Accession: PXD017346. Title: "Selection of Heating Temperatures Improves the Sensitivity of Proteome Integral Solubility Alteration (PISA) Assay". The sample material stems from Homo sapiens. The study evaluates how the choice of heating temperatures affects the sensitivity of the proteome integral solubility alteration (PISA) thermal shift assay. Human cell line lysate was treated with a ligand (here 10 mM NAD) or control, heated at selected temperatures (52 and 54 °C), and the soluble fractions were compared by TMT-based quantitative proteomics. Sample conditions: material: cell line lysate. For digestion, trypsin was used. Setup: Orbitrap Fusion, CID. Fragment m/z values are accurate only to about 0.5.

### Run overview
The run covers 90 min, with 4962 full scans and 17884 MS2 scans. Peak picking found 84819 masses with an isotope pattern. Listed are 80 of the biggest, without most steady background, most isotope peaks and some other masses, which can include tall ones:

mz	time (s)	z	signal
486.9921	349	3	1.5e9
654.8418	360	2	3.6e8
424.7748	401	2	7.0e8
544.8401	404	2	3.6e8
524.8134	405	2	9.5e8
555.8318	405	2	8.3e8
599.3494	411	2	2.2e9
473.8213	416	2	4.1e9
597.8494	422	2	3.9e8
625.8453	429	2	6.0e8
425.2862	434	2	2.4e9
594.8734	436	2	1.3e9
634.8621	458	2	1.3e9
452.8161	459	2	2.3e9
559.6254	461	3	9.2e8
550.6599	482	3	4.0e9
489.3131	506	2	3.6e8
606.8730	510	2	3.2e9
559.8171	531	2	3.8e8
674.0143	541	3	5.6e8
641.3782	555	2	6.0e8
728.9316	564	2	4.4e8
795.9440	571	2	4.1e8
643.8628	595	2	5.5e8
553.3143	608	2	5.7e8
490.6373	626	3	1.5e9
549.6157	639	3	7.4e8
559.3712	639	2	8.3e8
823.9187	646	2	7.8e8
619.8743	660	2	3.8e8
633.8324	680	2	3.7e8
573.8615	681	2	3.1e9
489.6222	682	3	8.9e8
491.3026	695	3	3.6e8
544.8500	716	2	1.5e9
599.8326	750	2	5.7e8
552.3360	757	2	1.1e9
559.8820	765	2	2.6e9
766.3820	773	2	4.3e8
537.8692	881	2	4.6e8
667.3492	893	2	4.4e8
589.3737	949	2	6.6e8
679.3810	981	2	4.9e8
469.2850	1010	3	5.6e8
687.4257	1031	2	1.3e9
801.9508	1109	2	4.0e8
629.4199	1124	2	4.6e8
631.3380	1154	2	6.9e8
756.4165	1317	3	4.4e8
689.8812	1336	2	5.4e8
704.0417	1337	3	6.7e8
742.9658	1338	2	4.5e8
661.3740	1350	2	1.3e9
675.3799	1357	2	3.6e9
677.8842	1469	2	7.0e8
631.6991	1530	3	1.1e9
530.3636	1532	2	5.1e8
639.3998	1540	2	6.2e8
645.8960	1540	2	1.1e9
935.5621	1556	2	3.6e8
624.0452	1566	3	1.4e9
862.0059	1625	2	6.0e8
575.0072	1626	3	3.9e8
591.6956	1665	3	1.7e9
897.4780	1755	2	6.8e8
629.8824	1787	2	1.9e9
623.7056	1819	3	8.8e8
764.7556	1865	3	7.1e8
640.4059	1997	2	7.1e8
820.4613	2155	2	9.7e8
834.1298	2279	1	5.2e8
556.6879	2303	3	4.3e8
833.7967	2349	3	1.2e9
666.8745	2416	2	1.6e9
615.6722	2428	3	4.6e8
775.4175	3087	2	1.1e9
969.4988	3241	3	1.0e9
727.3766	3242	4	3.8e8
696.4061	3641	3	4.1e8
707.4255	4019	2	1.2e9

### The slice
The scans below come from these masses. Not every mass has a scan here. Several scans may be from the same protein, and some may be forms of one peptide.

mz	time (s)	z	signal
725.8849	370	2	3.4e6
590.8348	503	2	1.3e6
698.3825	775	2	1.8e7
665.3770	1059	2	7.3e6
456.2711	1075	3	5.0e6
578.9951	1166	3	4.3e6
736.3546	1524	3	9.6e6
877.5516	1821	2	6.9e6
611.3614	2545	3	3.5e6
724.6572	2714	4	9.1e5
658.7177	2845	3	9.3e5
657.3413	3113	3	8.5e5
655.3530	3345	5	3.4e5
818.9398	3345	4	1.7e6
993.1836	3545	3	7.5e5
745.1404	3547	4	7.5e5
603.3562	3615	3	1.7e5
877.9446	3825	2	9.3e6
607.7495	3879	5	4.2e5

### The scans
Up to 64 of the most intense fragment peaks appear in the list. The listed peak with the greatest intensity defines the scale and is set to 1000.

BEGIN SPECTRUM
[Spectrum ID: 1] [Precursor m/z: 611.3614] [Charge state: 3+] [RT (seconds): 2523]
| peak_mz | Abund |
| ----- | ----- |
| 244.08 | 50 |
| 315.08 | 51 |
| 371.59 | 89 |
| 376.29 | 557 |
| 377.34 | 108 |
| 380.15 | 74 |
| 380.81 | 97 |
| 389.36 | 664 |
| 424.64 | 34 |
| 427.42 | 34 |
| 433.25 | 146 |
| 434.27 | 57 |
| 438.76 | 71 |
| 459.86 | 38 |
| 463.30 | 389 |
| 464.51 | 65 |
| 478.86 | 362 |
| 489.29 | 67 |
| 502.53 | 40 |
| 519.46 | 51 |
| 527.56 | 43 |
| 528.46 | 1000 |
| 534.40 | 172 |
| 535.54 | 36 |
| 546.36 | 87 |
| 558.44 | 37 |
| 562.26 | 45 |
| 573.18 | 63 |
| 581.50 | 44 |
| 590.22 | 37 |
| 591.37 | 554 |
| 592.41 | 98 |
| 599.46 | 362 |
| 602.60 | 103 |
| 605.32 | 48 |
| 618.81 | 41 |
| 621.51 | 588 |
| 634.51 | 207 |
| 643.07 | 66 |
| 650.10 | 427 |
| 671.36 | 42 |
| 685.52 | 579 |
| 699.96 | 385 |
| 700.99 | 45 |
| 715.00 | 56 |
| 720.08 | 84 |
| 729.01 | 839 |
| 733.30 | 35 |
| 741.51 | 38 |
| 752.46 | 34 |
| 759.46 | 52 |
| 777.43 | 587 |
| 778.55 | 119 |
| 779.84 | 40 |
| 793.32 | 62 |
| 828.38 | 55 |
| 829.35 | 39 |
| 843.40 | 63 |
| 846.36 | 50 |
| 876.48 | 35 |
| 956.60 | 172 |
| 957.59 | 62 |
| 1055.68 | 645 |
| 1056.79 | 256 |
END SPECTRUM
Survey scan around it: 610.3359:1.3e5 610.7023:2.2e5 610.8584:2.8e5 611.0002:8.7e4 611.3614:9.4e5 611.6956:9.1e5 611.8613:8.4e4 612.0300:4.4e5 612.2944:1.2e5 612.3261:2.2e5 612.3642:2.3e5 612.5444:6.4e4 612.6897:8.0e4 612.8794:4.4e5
Peptide: [TMT6plex]-SIQLDGLVWGASK[TMT6plex]
Posterior probability: 0.99
Runners-up: nothing close
Protein: Elongation factor 1-delta (EEF1D, P29692)
Fragment assignments: 376.29 -> y1, 377.34 -> y1 iso1, 389.36 -> y5(2+), 438.76 -> y6(2+), 463.30 -> y2, 478.86 -> b7(2+), 528.46 -> b8(2+), 534.40 -> y3, 535.54 -> y3 iso1, 558.44 -> b3, 581.50 -> y9(2+), 591.37 -> y4, 592.41 -> y4 iso1, 621.51 -> b9(2+), 650.10 -> b10(2+), 671.36 -> b4, 685.52 -> b11(2+), 720.08 -> b12-18(2+), 729.01 -> b12(2+), 759.46 -> y5-18, 777.43 -> y5, 778.55 -> y5 iso1, 843.40 -> b6, 876.48 -> y6, 956.60 -> b7, 957.59 -> b7 iso1, 1055.68 -> b8, 1056.79 -> b8 iso1

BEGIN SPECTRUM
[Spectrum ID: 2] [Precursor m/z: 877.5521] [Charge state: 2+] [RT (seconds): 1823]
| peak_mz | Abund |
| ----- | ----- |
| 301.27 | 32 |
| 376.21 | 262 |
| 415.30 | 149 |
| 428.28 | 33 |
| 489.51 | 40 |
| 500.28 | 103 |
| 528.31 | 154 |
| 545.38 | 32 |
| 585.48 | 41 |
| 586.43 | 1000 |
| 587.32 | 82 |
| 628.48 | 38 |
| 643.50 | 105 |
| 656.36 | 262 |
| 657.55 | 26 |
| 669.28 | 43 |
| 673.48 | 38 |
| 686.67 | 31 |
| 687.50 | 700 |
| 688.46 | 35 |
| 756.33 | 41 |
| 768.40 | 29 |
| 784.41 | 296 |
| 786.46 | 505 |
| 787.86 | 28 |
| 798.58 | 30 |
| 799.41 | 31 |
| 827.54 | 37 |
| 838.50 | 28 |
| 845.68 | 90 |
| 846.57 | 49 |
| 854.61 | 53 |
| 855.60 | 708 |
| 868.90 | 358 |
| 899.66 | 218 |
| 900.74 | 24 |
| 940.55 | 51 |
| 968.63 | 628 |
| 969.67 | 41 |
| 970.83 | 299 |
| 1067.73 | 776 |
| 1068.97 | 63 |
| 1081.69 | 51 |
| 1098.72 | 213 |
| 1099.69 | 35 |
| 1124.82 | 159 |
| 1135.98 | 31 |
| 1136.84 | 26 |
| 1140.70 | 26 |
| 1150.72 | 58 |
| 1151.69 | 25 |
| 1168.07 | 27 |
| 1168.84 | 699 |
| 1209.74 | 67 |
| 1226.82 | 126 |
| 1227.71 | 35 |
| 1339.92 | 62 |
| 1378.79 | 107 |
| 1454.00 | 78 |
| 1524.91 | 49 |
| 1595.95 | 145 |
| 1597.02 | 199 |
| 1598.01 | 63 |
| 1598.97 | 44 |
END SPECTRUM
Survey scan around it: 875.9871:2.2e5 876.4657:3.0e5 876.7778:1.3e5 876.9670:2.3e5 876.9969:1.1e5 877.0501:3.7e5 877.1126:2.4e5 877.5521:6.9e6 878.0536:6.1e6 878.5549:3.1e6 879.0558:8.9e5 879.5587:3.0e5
Peptide: [TMT6plex]-ANLQQAIVTPLK[TMT6plex]
Posterior probability: 0.99
Runners-up: nothing close
Protein: Targeting protein for Xklp2 (TPX2, Q9ULW0)
Fragment assignments: 301.27 -> b1, 376.21 -> y1, 415.30 -> b2, 489.51 -> y2, 500.28 -> a3, 528.31 -> b3, 586.43 -> y3, 587.32 -> y3 iso1, 628.48 -> a4, 656.36 -> b4, 657.55 -> b4 iso1, 687.50 -> y4, 688.46 -> y4 iso1, 768.40 -> y5-18, 784.41 -> b5, 786.46 -> y5, 827.54 -> a6, 838.50 -> b6-17, 855.60 -> b6, 868.90 -> prec-18(2+), 899.66 -> y6, 900.74 -> y6 iso1, 940.55 -> a7, 968.63 -> b7, 969.67 -> b7 iso1, 970.83 -> y7, 1067.73 -> b8, 1081.69 -> y8-17, 1098.72 -> y8, 1099.69 -> y8 iso1, 1140.70 -> a9, 1150.72 -> b9-18, 1168.84 -> b9, 1209.74 -> y9-17, 1226.82 -> y9, 1227.71 -> y9 iso1, 1339.92 -> y10, 1378.79 -> b11, 1454.00 -> y11

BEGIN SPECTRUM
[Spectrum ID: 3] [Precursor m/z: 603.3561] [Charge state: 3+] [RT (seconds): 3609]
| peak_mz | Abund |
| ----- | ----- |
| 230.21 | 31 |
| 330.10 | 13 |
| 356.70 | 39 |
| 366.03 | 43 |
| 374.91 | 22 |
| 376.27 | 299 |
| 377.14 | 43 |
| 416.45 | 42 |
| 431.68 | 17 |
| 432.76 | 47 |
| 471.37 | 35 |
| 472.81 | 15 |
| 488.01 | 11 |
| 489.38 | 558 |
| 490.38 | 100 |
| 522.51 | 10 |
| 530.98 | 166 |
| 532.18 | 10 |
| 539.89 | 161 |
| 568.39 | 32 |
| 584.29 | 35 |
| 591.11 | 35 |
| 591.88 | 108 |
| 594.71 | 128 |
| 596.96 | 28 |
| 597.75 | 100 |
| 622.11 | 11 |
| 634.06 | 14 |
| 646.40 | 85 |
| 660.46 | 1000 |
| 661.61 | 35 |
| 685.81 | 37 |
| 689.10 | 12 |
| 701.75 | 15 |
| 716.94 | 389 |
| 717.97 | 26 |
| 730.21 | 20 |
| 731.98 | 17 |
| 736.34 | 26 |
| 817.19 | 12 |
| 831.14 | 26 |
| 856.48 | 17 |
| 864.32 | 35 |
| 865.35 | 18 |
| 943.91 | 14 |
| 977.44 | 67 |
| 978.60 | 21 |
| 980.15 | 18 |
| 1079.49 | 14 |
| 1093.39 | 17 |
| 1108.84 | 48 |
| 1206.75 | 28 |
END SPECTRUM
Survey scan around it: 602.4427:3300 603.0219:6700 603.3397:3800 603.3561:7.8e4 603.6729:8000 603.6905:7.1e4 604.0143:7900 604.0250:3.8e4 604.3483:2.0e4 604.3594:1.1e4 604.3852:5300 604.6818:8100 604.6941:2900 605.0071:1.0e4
Peptide: [TMT6plex]-DYLDQLTQILK[TMT6plex]
Posterior probability: 0.99
Runners-up: nothing close
Protein: Mitogen-activated protein kinase 13 (MAPK13, O15264)
Fragment assignments: 376.27 -> y1, 377.14 -> y1 iso1, 416.45 -> y5(2+), 432.76 -> b5(2+), 471.37 -> y2-18, 489.38 -> y2 or b6(2+), 530.98 -> b7-18(2+), 539.89 -> b7(2+), 594.71 -> y8(2+) or b8-18(2+), 597.75 -> prec-18(3+), 660.46 -> b9(2+), 716.94 -> b10(2+), 736.34 -> b4, 864.32 -> b5, 865.35 -> b5 iso1, 977.44 -> b6, 978.60 -> b6 iso1, 1206.75 -> b8

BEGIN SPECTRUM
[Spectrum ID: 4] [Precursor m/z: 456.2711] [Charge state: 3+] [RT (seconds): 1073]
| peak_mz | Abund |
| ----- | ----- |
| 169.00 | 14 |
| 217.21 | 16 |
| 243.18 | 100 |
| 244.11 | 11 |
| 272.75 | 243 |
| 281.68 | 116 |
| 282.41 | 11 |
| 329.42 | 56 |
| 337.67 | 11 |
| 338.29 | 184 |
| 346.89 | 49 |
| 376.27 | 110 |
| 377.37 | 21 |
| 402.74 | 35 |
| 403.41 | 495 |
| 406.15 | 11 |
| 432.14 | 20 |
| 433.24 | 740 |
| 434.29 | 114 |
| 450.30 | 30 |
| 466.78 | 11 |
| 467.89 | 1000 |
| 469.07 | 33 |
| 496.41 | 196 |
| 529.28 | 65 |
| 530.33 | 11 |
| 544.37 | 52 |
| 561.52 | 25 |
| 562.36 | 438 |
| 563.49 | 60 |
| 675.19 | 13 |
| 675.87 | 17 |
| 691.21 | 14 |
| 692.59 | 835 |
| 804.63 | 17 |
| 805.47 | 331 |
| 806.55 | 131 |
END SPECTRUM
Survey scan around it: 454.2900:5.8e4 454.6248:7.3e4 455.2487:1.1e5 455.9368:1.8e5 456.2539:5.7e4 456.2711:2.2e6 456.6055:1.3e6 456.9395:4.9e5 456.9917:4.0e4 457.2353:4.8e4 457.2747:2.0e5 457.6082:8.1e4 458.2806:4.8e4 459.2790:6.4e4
Peptide: [TMT6plex]-ADLYLEGK[TMT6plex]
Posterior probability: 0.75
Runners-up: [TMT6plex]-YAVEIEGK[TMT6plex], probability 0.10
Protein: Isoleucine--tRNA ligase, mitochondrial (IARS2, Q9NSE4), if the peptide is right
Fragment assignments (top candidate): 281.68 -> y3(2+), 329.42 -> y4-18(2+), 338.29 -> y4(2+), 346.89 -> b4(2+), 376.27 -> y1, 377.37 -> y1 iso1, 403.41 -> b5(2+), 433.24 -> y2, 434.29 -> y2 iso1, 450.30 -> prec-18(3+), 467.89 -> b6(2+), 496.41 -> b7(2+), 529.28 -> b3, 530.33 -> b3 iso1, 544.37 -> y3-18, 562.36 -> y3, 563.49 -> y3 iso1, 805.47 -> b5, 806.55 -> b5 iso1

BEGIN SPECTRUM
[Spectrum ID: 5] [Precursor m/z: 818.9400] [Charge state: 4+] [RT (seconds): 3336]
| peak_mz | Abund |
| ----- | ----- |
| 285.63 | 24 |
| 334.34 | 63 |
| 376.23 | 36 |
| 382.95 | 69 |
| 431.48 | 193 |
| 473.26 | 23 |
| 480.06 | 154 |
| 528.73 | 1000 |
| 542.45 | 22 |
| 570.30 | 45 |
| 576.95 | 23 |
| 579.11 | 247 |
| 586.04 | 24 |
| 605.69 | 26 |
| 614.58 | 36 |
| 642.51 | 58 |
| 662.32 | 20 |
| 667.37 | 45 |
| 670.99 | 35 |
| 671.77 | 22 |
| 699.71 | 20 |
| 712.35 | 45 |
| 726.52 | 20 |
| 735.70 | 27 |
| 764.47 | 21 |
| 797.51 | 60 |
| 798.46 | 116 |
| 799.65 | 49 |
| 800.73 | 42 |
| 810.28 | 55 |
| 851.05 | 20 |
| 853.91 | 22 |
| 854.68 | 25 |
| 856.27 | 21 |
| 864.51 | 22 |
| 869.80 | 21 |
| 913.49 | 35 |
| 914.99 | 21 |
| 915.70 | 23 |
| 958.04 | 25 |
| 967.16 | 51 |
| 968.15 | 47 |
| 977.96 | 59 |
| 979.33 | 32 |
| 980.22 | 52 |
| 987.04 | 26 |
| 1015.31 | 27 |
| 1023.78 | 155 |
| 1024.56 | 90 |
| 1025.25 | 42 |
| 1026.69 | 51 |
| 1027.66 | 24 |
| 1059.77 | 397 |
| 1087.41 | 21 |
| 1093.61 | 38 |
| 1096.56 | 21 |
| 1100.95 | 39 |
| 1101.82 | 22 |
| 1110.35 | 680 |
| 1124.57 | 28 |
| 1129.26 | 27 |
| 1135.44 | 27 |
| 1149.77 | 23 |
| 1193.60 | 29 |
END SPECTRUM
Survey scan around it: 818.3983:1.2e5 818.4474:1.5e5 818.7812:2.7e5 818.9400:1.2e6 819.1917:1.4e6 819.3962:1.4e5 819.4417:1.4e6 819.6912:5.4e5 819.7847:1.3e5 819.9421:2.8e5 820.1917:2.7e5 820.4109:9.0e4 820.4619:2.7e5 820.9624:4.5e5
Peptide: [TMT6plex]-SVLLGVDLGSMDEEEEIATPPPPPPPK[TMT6plex]
Posterior probability: 0.99
Runners-up: nothing close
Protein: Stress-induced-phosphoprotein 1 (STIP1, P31948)
Fragment assignments: 376.23 -> y1, 431.48 -> y6(2+), 473.26 -> y2, 480.06 -> y7(2+), 528.73 -> y8(2+), 570.30 -> y3, 579.11 -> y9(2+), 667.37 -> y4, 764.47 -> y5, 798.46 -> b6, 799.65 -> b6 iso1, 864.51 -> y14(2+), 913.49 -> b7, 1023.78 -> b17(2+), 1026.69 -> b8, 1027.66 -> b8 iso1

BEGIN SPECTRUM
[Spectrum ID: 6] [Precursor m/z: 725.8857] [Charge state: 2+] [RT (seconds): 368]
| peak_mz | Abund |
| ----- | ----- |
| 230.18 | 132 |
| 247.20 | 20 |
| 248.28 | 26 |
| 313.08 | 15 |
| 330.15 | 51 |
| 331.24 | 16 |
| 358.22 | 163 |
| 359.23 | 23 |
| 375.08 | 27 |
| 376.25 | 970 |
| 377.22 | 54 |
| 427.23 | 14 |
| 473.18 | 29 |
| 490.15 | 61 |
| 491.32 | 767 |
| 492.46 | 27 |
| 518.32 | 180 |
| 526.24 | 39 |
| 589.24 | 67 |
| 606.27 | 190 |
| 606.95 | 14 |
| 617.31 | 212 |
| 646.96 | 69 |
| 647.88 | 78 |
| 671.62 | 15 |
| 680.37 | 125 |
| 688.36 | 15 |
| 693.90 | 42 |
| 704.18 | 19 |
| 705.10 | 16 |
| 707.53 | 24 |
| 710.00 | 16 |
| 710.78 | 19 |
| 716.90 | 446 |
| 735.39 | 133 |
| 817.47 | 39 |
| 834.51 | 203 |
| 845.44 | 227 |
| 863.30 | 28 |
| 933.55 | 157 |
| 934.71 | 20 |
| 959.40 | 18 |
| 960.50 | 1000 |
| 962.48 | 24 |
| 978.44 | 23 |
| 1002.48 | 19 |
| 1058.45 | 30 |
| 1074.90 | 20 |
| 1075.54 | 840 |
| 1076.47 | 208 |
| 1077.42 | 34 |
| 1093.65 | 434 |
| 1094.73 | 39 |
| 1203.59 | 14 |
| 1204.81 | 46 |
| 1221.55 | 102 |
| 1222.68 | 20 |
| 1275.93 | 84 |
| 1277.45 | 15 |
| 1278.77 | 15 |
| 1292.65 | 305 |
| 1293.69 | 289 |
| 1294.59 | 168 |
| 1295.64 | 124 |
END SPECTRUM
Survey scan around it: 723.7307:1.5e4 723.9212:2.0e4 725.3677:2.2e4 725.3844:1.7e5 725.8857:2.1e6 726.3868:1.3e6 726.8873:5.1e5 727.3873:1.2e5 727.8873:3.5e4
Peptide: [TMT6plex]-QC[Carbamidomethyl]VVEDDK[TMT6plex]
Posterior probability: 0.99
Runners-up: nothing close
Protein: Elongation factor 1-delta (EEF1D, P29692) (or a close relative)
Fragment assignments: 330.15 -> a1, 358.22 -> b1, 376.25 -> y1, 377.22 -> y1 iso1, 490.15 -> a2, 491.32 -> y2, 492.46 -> y2 iso1, 518.32 -> b2, 606.27 -> y3, 617.31 -> b3, 716.90 -> prec-18(2+), 735.39 -> y4, 834.51 -> y5, 845.44 -> b5, 933.55 -> y6, 934.71 -> y6 iso1, 960.50 -> b6, 1058.45 -> b7-17, 1075.54 -> b7, 1076.47 -> b7 iso1, 1093.65 -> y7, 1094.73 -> y7 iso1

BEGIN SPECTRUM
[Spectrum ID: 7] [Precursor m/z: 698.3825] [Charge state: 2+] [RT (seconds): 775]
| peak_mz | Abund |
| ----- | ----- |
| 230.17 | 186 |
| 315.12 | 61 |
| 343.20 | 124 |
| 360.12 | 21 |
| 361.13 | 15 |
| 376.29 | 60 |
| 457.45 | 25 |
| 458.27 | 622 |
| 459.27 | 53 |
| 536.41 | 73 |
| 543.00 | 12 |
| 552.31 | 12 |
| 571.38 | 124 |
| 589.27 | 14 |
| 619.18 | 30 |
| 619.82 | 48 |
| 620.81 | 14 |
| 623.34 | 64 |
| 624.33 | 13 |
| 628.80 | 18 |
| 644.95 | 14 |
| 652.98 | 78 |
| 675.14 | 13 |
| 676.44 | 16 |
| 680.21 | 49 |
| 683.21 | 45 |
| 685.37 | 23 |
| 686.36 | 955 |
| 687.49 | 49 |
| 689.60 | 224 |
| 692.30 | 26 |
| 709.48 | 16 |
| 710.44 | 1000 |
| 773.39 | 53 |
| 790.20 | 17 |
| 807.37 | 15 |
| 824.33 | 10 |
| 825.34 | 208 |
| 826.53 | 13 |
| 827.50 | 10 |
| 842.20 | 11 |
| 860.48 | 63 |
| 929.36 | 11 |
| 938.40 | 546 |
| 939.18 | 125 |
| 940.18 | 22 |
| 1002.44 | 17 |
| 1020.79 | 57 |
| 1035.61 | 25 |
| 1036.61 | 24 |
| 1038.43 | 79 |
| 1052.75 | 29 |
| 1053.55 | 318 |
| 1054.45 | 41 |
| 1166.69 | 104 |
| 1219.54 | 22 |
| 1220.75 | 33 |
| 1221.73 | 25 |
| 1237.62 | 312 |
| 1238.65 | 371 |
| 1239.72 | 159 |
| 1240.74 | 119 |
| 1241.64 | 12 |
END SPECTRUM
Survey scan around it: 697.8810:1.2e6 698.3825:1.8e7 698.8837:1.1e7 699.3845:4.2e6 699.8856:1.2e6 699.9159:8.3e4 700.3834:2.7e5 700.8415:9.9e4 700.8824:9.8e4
Peptide: [TMT6plex]-LDLDSSC[Carbamidomethyl]K[TMT6plex]
Posterior probability: 0.99
Runners-up: nothing close
Protein: Stress-induced-phosphoprotein 1 (STIP1, P31948)
Fragment assignments: 315.12 -> a1, 343.20 -> b1, 376.29 -> y1, 458.27 -> b2, 459.27 -> b2 iso1, 536.41 -> y2, 571.38 -> b3, 623.34 -> y3, 624.33 -> y3 iso1, 686.36 -> b4, 687.49 -> b4 iso1, 689.60 -> prec-18(2+), 692.30 -> y4-18, 710.44 -> y4, 773.39 -> b5, 825.34 -> y5, 826.53 -> y5 iso1, 860.48 -> b6, 938.40 -> y6, 1035.61 -> y7-18, 1053.55 -> y7, 1054.45 -> y7 iso1

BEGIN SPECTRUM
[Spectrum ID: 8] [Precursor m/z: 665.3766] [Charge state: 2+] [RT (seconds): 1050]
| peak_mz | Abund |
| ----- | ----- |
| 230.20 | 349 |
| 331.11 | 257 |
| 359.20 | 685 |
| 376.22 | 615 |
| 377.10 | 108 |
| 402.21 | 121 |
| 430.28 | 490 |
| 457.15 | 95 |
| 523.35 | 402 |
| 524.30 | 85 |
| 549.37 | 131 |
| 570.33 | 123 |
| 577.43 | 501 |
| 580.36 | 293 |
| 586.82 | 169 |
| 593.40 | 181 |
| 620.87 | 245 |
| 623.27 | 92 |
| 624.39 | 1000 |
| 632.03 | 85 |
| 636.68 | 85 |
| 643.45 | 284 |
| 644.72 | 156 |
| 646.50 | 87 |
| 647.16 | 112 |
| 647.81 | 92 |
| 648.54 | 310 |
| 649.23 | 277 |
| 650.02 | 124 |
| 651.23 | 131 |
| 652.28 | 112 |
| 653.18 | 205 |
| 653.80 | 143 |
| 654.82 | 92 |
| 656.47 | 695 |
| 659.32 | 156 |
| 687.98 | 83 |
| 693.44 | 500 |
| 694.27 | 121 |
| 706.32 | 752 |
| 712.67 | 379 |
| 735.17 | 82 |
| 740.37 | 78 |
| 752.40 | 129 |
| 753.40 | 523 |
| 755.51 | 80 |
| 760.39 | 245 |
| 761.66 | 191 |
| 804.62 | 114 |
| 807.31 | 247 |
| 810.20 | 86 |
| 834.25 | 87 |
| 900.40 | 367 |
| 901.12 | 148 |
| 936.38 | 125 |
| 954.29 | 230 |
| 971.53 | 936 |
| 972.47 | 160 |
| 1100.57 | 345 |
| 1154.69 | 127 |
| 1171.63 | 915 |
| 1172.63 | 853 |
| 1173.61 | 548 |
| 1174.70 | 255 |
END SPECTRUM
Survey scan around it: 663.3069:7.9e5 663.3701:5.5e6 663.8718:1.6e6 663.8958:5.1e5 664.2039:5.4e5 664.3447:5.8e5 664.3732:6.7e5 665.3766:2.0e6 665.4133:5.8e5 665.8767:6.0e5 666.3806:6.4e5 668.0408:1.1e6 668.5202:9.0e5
Peptide: [TMT6plex]-EAFETFK[TMT6plex]
Posterior probability: 0.99
Runners-up: nothing close
Protein: Sorbitol dehydrogenase (SORD, Q00796)
Fragment assignments: 331.11 -> a1, 359.20 -> b1, 376.22 -> y1, 377.10 -> y1 iso1, 402.21 -> a2, 430.28 -> b2, 523.35 -> y2, 524.30 -> y2 iso1, 549.37 -> a3, 577.43 -> b3, 624.39 -> y3, 656.47 -> prec-18(2+), 706.32 -> b4, 753.40 -> y4, 807.31 -> b5, 900.40 -> y5, 936.38 -> b6-18, 971.53 -> y6, 972.47 -> y6 iso1

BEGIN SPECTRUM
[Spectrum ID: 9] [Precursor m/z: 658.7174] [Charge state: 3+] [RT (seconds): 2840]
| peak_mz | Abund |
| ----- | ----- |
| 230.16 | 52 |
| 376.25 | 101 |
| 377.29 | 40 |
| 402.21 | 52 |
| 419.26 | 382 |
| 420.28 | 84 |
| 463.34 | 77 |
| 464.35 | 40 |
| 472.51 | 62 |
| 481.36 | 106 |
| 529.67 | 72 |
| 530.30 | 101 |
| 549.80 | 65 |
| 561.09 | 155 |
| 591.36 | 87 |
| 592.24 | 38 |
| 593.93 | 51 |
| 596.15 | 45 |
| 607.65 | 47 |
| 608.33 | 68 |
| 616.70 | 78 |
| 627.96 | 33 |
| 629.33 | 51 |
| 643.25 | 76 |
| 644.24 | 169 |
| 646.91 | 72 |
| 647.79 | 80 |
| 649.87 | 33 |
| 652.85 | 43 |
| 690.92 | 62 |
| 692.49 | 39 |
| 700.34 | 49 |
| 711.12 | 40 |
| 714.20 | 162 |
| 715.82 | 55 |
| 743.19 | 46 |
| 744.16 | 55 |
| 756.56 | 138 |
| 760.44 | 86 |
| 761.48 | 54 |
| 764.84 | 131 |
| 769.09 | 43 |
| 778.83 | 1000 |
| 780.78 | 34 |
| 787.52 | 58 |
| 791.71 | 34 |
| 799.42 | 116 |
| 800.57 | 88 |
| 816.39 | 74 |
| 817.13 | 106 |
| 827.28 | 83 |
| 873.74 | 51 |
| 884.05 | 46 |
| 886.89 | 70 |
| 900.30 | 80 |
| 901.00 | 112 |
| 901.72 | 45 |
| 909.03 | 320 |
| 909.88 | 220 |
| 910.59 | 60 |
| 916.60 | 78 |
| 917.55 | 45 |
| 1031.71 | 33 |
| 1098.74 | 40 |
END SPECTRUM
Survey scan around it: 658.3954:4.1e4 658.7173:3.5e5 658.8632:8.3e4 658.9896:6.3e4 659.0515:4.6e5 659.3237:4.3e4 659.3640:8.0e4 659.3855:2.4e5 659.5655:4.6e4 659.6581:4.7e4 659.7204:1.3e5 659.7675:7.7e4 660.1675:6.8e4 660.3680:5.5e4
Peptide: [TMT6plex]-LTFPVRDGVVLEPFR
Posterior probability: 0.99
Runners-up: nothing close
Protein: Zinc finger MIZ domain-containing protein 2 (ZMIZ2, Q8NF64) (or a close relative)
Fragment assignments: 402.21 -> y3-17, 419.26 -> y3, 420.28 -> y3 iso1, 530.30 -> y4-18 or b7(2+), 591.36 -> b3, 592.24 -> b3 iso1, 644.24 -> y11(2+) or y5-17, 692.49 -> y12(2+), 714.20 -> b11(2+), 760.44 -> y6, 761.48 -> y6 iso1, 778.83 -> b12(2+), 787.52 -> b5, 827.28 -> b13(2+), 901.00 -> b14(2+), 916.60 -> y8, 917.55 -> y8 iso1, 1031.71 -> y9

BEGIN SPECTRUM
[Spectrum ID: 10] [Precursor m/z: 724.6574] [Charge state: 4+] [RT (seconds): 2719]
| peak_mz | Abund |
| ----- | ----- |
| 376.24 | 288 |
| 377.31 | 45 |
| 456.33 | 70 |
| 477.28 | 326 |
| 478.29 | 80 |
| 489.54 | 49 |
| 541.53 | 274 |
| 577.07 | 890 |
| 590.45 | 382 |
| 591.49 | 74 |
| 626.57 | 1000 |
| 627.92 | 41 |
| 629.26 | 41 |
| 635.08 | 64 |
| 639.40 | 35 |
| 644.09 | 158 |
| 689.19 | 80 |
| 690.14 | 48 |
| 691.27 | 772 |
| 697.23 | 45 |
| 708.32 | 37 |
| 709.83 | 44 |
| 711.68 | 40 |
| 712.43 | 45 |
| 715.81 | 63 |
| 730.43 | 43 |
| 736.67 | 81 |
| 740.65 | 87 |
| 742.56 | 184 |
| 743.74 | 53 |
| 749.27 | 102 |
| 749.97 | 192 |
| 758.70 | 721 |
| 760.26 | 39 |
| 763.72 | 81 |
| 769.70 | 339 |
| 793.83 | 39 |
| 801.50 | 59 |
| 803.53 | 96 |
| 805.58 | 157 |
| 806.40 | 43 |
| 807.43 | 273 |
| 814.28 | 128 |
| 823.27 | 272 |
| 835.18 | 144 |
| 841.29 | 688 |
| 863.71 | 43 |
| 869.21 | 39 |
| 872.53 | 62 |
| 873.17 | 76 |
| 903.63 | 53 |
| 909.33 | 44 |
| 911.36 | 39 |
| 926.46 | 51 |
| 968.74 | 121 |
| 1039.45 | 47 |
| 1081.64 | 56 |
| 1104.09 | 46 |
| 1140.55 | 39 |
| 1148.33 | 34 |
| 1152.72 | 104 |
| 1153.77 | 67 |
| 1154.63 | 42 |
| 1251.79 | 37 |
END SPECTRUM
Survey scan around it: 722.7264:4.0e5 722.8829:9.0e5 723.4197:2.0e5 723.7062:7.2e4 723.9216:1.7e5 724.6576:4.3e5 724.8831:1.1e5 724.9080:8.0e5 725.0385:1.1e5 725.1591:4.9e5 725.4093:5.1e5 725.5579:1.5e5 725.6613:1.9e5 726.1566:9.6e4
Peptide: [TMT6plex]-IITGGAPELAVEGN[Deamidated]GPVESNAVLTK[TMT6plex]
Posterior probability: 0.90
Runners-up: nothing close
Protein: Cleavage stimulation factor subunit 3 (CSTF3, Q12996)
Fragment assignments: 376.24 -> y1, 377.31 -> y1 iso1, 456.33 -> b2, 477.28 -> y2, 478.29 -> y2 iso1, 541.53 -> b9(2+), 577.07 -> b10(2+), 590.45 -> y3, 591.49 -> y3 iso1, 626.57 -> b11(2+), 644.09 -> y10(2+), 691.27 -> b12(2+), 742.56 -> b6 or y5-18, 758.70 -> y13(2+), 805.58 -> b15(2+), 823.27 -> y14(2+), 872.53 -> y15(2+), 903.63 -> b17(2+), 968.74 -> b8, 1081.64 -> b9, 1152.72 -> b10, 1251.79 -> b11

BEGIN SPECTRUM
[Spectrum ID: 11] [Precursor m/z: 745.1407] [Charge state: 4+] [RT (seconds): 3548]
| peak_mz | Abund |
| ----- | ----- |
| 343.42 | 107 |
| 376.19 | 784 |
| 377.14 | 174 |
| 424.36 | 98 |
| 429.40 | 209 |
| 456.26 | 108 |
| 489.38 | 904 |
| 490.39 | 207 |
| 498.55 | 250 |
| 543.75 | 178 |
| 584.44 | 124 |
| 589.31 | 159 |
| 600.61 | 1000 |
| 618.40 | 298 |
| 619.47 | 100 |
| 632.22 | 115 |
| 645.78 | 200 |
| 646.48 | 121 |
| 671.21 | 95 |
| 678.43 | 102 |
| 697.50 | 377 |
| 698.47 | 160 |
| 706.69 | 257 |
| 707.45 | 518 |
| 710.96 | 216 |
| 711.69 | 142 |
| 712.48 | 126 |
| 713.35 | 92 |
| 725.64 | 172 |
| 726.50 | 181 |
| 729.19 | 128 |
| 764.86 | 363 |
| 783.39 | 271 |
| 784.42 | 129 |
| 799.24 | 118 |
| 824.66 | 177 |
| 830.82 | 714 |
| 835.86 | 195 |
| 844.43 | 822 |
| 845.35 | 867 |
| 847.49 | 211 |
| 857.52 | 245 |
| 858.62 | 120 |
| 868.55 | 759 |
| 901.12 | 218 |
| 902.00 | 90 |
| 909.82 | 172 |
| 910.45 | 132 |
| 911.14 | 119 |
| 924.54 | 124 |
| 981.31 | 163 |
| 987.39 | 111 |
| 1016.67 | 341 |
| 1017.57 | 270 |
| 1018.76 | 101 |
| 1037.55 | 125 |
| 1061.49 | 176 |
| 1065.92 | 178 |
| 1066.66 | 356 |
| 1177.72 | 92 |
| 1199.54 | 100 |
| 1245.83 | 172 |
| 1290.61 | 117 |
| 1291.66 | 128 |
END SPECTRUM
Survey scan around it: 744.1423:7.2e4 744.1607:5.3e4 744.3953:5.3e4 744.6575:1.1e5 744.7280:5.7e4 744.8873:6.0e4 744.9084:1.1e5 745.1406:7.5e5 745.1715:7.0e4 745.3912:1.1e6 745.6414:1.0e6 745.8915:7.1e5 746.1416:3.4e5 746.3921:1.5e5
Peptide: [TMT6plex]-LLGALC[Carbamidomethyl]C[Carbamidomethyl]C[Carbamidomethyl]IC[Carbamidomethyl]DPGVNVVTQEIK[TMT6plex]
Posterior probability: 0.99
Runners-up: nothing close
Protein: TATA-binding protein-associated factor 172 (BTAF1, O14981)
Fragment assignments: 376.19 -> y1, 377.14 -> y1 iso1, 424.36 -> y5(2+), 456.26 -> b2, 489.38 -> y2, 490.39 -> y2 iso1, 584.44 -> b4, 618.40 -> y3, 619.47 -> y3 iso1, 697.50 -> b5, 698.47 -> b5 iso1, 764.86 -> y12(2+), 783.39 -> b11(2+), 844.43 -> y13(2+), 847.49 -> y5, 857.52 -> b6, 858.62 -> b6 iso1, 901.12 -> y14(2+) or b14-18(2+), 981.31 -> y15(2+), 1016.67 -> b16(2+), 1061.49 -> y16(2+), 1177.72 -> b8, 1290.61 -> b9

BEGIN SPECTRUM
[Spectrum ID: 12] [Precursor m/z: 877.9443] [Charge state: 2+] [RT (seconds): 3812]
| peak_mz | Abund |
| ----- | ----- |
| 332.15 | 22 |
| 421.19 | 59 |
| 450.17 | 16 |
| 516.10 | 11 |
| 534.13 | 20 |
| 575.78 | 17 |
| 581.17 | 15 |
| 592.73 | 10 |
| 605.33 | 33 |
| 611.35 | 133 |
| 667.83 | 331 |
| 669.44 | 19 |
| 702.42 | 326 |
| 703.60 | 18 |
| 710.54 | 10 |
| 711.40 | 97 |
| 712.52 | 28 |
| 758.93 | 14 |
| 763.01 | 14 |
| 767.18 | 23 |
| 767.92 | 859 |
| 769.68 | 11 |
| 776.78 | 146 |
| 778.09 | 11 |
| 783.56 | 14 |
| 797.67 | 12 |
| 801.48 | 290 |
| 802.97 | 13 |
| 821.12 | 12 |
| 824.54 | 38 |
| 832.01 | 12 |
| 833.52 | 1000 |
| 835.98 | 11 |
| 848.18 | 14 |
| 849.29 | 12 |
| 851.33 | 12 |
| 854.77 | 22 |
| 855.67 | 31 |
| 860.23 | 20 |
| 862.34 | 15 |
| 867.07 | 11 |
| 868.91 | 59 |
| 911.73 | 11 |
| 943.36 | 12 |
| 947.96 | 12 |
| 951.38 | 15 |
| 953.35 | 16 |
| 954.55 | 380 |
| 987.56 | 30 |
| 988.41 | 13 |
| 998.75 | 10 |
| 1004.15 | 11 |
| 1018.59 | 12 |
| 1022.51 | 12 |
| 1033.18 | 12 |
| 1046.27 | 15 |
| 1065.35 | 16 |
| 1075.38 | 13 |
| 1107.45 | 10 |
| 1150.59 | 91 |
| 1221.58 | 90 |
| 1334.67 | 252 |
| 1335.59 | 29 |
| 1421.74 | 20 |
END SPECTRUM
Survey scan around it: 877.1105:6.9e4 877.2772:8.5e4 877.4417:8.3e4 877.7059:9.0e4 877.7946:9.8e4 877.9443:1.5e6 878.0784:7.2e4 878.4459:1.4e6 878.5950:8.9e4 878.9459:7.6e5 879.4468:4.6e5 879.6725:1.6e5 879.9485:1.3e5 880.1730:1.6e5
Peptide: [TMT6plex]-YC[Carbamidomethyl]NTWPVAISMLA
Posterior probability: 0.99
Runners-up: nothing close
Protein: Sorbitol dehydrogenase (SORD, Q00796)
Fragment assignments: 421.19 -> y4, 534.13 -> y5, 605.33 -> y6, 801.48 -> y8, 868.91 -> prec-18(2+), 954.55 -> b5, 987.56 -> y9, 988.41 -> y9 iso1, 1150.59 -> b7, 1221.58 -> b8, 1334.67 -> b9, 1335.59 -> b9 iso1

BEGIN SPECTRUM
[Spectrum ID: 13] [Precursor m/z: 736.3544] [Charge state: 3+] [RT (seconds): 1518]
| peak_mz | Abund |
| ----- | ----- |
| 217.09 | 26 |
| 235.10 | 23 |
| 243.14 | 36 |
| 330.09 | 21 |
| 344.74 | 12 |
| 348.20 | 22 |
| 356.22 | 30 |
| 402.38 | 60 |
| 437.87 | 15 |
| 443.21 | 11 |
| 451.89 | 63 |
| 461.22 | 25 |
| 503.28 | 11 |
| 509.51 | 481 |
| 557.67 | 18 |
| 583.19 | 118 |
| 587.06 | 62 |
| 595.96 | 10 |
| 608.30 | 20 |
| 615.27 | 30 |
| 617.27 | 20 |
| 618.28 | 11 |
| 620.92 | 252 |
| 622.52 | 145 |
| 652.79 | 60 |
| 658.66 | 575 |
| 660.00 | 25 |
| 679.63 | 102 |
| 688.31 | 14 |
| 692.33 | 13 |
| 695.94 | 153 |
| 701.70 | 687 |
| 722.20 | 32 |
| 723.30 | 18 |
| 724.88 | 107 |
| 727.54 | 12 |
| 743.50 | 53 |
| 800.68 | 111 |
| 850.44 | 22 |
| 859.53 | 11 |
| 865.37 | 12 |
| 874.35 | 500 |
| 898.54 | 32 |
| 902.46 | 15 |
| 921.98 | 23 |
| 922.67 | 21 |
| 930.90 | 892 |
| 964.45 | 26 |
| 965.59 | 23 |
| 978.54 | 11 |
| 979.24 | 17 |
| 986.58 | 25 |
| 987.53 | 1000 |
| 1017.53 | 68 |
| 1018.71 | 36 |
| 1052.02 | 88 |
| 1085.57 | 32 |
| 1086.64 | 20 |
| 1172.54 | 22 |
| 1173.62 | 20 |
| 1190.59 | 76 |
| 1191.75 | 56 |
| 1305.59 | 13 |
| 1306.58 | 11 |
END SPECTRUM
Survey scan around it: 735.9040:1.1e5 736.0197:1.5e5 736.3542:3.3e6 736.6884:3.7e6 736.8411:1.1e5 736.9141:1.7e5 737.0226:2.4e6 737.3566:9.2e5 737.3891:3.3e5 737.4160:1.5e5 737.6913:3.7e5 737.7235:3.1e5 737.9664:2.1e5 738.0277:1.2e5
Peptide: [TMT6plex]-SHYADVDPENQNFLLES
Posterior probability: 0.99
Runners-up: nothing close
Protein: Sodium-coupled neutral amino acid symporter 2 (SLC38A2, Q96QD8)
Fragment assignments: 217.09 -> y2-18, 235.10 -> y2, 330.09 -> y3-18, 348.20 -> y3, 402.38 -> b5(2+), 451.89 -> b6(2+), 461.22 -> y4, 509.51 -> b7(2+), 622.52 -> b9(2+), 679.63 -> b10(2+), 722.20 -> y6, 723.30 -> y6 iso1, 743.50 -> b11(2+), 800.68 -> b12(2+), 850.44 -> y7, 874.35 -> b13(2+), 930.90 -> b14(2+), 964.45 -> y8, 1017.53 -> b7, 1018.71 -> b7 iso1, 1172.54 -> y10-18, 1173.62 -> y10-18 iso1, 1190.59 -> y10, 1191.75 -> y10 iso1, 1305.59 -> y11, 1306.58 -> y11 iso1

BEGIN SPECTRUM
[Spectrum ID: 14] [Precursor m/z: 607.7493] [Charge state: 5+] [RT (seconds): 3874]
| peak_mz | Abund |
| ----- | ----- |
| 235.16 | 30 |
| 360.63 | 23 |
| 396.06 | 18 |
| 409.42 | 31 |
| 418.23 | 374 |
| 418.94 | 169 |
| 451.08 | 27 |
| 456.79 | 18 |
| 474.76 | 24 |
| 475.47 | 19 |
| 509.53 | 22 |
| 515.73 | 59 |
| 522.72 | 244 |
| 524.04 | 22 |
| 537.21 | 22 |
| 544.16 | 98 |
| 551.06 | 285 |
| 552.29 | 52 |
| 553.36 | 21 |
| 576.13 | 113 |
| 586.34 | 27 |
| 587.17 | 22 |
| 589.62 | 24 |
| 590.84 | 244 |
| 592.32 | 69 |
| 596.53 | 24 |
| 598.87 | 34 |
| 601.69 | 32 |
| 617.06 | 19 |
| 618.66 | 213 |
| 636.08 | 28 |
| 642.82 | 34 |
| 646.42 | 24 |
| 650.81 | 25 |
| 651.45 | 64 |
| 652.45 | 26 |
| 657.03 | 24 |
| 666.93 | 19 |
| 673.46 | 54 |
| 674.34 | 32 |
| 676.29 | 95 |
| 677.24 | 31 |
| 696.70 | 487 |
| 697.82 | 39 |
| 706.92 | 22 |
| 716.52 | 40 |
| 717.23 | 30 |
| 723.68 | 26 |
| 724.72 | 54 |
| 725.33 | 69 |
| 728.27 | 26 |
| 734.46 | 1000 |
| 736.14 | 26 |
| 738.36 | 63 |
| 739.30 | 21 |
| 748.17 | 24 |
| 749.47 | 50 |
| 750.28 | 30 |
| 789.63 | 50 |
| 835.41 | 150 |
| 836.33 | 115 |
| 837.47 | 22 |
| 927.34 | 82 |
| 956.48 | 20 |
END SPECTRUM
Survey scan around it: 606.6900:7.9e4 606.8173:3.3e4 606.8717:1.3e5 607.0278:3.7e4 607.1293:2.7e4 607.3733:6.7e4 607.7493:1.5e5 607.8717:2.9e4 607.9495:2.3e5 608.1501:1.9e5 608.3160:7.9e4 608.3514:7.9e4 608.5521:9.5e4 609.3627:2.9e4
Peptide: [TMT6plex]-SMLDIVEHDLLK[TMT6plex]PHLPSVTYLR
Posterior probability: 0.99
Runners-up: nothing close
Protein: TATA-binding protein-associated factor 172 (BTAF1, O14981)
Fragment assignments: 418.23 -> y7(2+), 618.66 -> b12(3+), 651.45 -> y5, 652.45 -> y5 iso1, 676.29 -> b4, 677.24 -> b4 iso1, 696.70 -> b14(3+), 734.46 -> b15(3+), 738.36 -> y6, 739.30 -> y6 iso1, 835.41 -> y7, 927.34 -> b12(2+)

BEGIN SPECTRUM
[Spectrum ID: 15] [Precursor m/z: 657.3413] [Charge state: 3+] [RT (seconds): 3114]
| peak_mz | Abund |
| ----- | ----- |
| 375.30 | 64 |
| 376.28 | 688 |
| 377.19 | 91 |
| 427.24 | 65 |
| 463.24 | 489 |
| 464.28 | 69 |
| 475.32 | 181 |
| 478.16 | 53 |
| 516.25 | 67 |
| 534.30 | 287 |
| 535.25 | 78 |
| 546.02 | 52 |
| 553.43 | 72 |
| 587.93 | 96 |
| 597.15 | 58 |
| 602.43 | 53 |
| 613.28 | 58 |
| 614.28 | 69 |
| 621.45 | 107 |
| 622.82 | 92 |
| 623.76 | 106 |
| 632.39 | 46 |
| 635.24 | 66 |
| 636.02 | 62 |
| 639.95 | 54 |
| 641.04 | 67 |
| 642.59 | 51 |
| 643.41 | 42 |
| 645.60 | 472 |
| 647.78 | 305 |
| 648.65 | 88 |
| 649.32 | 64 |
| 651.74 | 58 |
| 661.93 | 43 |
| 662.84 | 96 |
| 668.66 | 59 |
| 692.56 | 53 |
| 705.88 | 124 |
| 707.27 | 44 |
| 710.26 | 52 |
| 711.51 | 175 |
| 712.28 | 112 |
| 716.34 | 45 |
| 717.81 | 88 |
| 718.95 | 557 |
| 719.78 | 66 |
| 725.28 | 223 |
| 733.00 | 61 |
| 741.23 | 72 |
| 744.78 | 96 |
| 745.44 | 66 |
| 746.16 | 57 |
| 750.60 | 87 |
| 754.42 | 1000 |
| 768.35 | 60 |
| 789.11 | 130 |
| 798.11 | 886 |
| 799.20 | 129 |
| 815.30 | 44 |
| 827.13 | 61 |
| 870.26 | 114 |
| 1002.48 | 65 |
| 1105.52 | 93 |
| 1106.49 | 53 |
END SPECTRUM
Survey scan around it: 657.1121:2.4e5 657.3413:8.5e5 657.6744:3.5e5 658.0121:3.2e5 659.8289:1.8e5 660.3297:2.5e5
Peptide: YC[Carbamidomethyl]NTWPVAISMLASK[TMT6plex]
Posterior probability: 0.99
Runners-up: nothing close
Protein: Sorbitol dehydrogenase (SORD, Q00796)
Fragment assignments: 376.28 -> y1, 377.19 -> y1 iso1, 463.24 -> y2, 464.28 -> y2 iso1, 534.30 -> y3, 535.25 -> y3 iso1, 553.43 -> b9(2+), 587.93 -> b10-18(2+), 623.76 -> y10(2+), 707.27 -> b5-18, 716.34 -> y11(2+), 718.95 -> b12(2+), 725.28 -> b5, 754.42 -> b13(2+), 789.11 -> b14-18(2+), 798.11 -> b14(2+), 1105.52 -> b9, 1106.49 -> b9 iso1

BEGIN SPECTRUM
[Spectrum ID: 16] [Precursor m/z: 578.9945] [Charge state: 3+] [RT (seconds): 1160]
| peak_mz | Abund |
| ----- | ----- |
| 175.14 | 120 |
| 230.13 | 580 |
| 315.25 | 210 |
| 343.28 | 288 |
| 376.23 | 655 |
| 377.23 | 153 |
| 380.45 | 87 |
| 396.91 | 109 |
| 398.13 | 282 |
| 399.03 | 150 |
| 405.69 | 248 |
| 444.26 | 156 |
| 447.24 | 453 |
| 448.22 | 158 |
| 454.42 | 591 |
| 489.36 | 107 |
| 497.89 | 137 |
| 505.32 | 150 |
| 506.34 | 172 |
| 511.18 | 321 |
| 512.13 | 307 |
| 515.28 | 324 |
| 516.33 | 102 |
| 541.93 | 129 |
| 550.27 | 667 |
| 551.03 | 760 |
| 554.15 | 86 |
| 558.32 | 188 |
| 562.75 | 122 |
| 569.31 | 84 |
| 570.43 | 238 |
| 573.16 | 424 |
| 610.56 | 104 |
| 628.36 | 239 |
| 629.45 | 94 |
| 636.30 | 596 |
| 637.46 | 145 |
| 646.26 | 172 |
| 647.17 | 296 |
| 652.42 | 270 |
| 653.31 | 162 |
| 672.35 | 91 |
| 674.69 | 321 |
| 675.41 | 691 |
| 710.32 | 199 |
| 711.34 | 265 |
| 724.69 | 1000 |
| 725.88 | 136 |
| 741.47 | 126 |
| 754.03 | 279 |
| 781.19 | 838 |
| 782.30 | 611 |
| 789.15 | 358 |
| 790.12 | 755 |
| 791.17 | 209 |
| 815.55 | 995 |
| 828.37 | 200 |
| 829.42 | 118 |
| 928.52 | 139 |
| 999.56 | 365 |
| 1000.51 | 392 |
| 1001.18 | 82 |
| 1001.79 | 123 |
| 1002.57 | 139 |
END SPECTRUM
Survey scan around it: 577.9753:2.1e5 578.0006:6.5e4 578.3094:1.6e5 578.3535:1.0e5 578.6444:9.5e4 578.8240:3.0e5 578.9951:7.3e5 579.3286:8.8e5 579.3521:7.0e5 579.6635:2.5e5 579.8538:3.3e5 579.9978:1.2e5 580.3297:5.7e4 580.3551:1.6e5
Peptide: [TMT6plex]-YQDRDSLIAGVIR
Posterior probability: 0.99
Runners-up: nothing close
Protein: TBC1 domain family member 17 (TBC1D17, Q9HA65)
Fragment assignments: 175.14 -> y1, 396.91 -> b4(2+), 405.69 -> y11(3+) or y8-18(2+), 444.26 -> y4, 454.42 -> b5(2+), 497.89 -> b6(2+), 515.28 -> y5, 516.33 -> y5 iso1, 550.27 -> y10(2+), 554.15 -> b7(2+), 573.16 -> prec-18(3+), 628.36 -> y6, 629.45 -> y6 iso1, 636.30 -> b3, 637.46 -> b3 iso1, 646.26 -> b9(2+), 672.35 -> y12(2+), 674.69 -> b10(2+), 724.69 -> b11(2+), 741.47 -> y7, 781.19 -> b12(2+), 828.37 -> y8, 829.42 -> y8 iso1

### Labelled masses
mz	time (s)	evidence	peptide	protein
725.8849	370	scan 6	[TMT6plex]-QC[Carbamidomethyl]VVEDDK[TMT6plex]	EEF1D (or a close relative)
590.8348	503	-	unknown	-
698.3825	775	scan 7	[TMT6plex]-LDLDSSC[Carbamidomethyl]K[TMT6plex]	STIP1
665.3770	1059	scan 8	[TMT6plex]-EAFETFK[TMT6plex]	SORD
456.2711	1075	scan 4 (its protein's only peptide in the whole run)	[TMT6plex]-ADLYLEGK[TMT6plex] (uncertain)	IARS2, if the peptide is right (rests on one peptide)
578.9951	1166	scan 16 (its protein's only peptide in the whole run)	[TMT6plex]-YQDRDSLIAGVIR	TBC1D17 (rests on one peptide)
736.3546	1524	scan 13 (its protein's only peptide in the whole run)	[TMT6plex]-SHYADVDPENQNFLLES	SLC38A2 (rests on one peptide)
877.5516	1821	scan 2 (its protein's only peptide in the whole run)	[TMT6plex]-ANLQQAIVTPLK[TMT6plex]	TPX2 (rests on one peptide)
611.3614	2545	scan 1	[TMT6plex]-SIQLDGLVWGASK[TMT6plex]	EEF1D
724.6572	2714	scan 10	[TMT6plex]-IITGGAPELAVEGN[Deamidated]GPVESNAVLTK[TMT6plex]	CSTF3
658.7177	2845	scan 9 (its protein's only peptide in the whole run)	[TMT6plex]-LTFPVRDGVVLEPFR	ZMIZ2 (or a close relative) (rests on one peptide)
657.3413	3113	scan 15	YC[Carbamidomethyl]NTWPVAISMLASK[TMT6plex]	SORD
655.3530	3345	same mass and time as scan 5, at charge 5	[TMT6plex]-SVLLGVDLGSMDEEEEIATPPPPPPPK[TMT6plex]	STIP1
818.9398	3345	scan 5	[TMT6plex]-SVLLGVDLGSMDEEEEIATPPPPPPPK[TMT6plex]	STIP1
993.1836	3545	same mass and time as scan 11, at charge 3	[TMT6plex]-LLGALC[Carbamidomethyl]C[Carbamidomethyl]C[Carbamidomethyl]IC[Carbamidomethyl]DPGVNVVTQEIK[TMT6plex]	BTAF1
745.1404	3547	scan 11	[TMT6plex]-LLGALC[Carbamidomethyl]C[Carbamidomethyl]C[Carbamidomethyl]IC[Carbamidomethyl]DPGVNVVTQEIK[TMT6plex]	BTAF1
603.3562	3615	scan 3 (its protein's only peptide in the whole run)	[TMT6plex]-DYLDQLTQILK[TMT6plex]	MAPK13 (rests on one peptide)
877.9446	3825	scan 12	[TMT6plex]-YC[Carbamidomethyl]NTWPVAISMLA	SORD
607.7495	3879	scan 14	[TMT6plex]-SMLDIVEHDLLK[TMT6plex]PHLPSVTYLR	BTAF1

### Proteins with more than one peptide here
- Scans 1 and 6: 2 peptides of Elongation factor 1-delta (EEF1D, P29692). These scans cover residues 220-232 and 246-253 of its 281 residues. 1 of the peptides could also come from a close relative.
- Scans 5 and 7: 2 peptides of Stress-induced-phosphoprotein 1 (STIP1, P31948). These scans cover residues 180-206 and 455-462 of its 543 residues.
- Scans 8, 12 and 15: 3 peptides of Sorbitol dehydrogenase (SORD, Q00796). These scans cover residues 300-314 and 333-339 of its 357 residues.
- Scans 11 and 14: 2 peptides of TATA-binding protein-associated factor 172 (BTAF1, O14981). These scans cover residues 684-705 and 1655-1676 of its 1849 residues.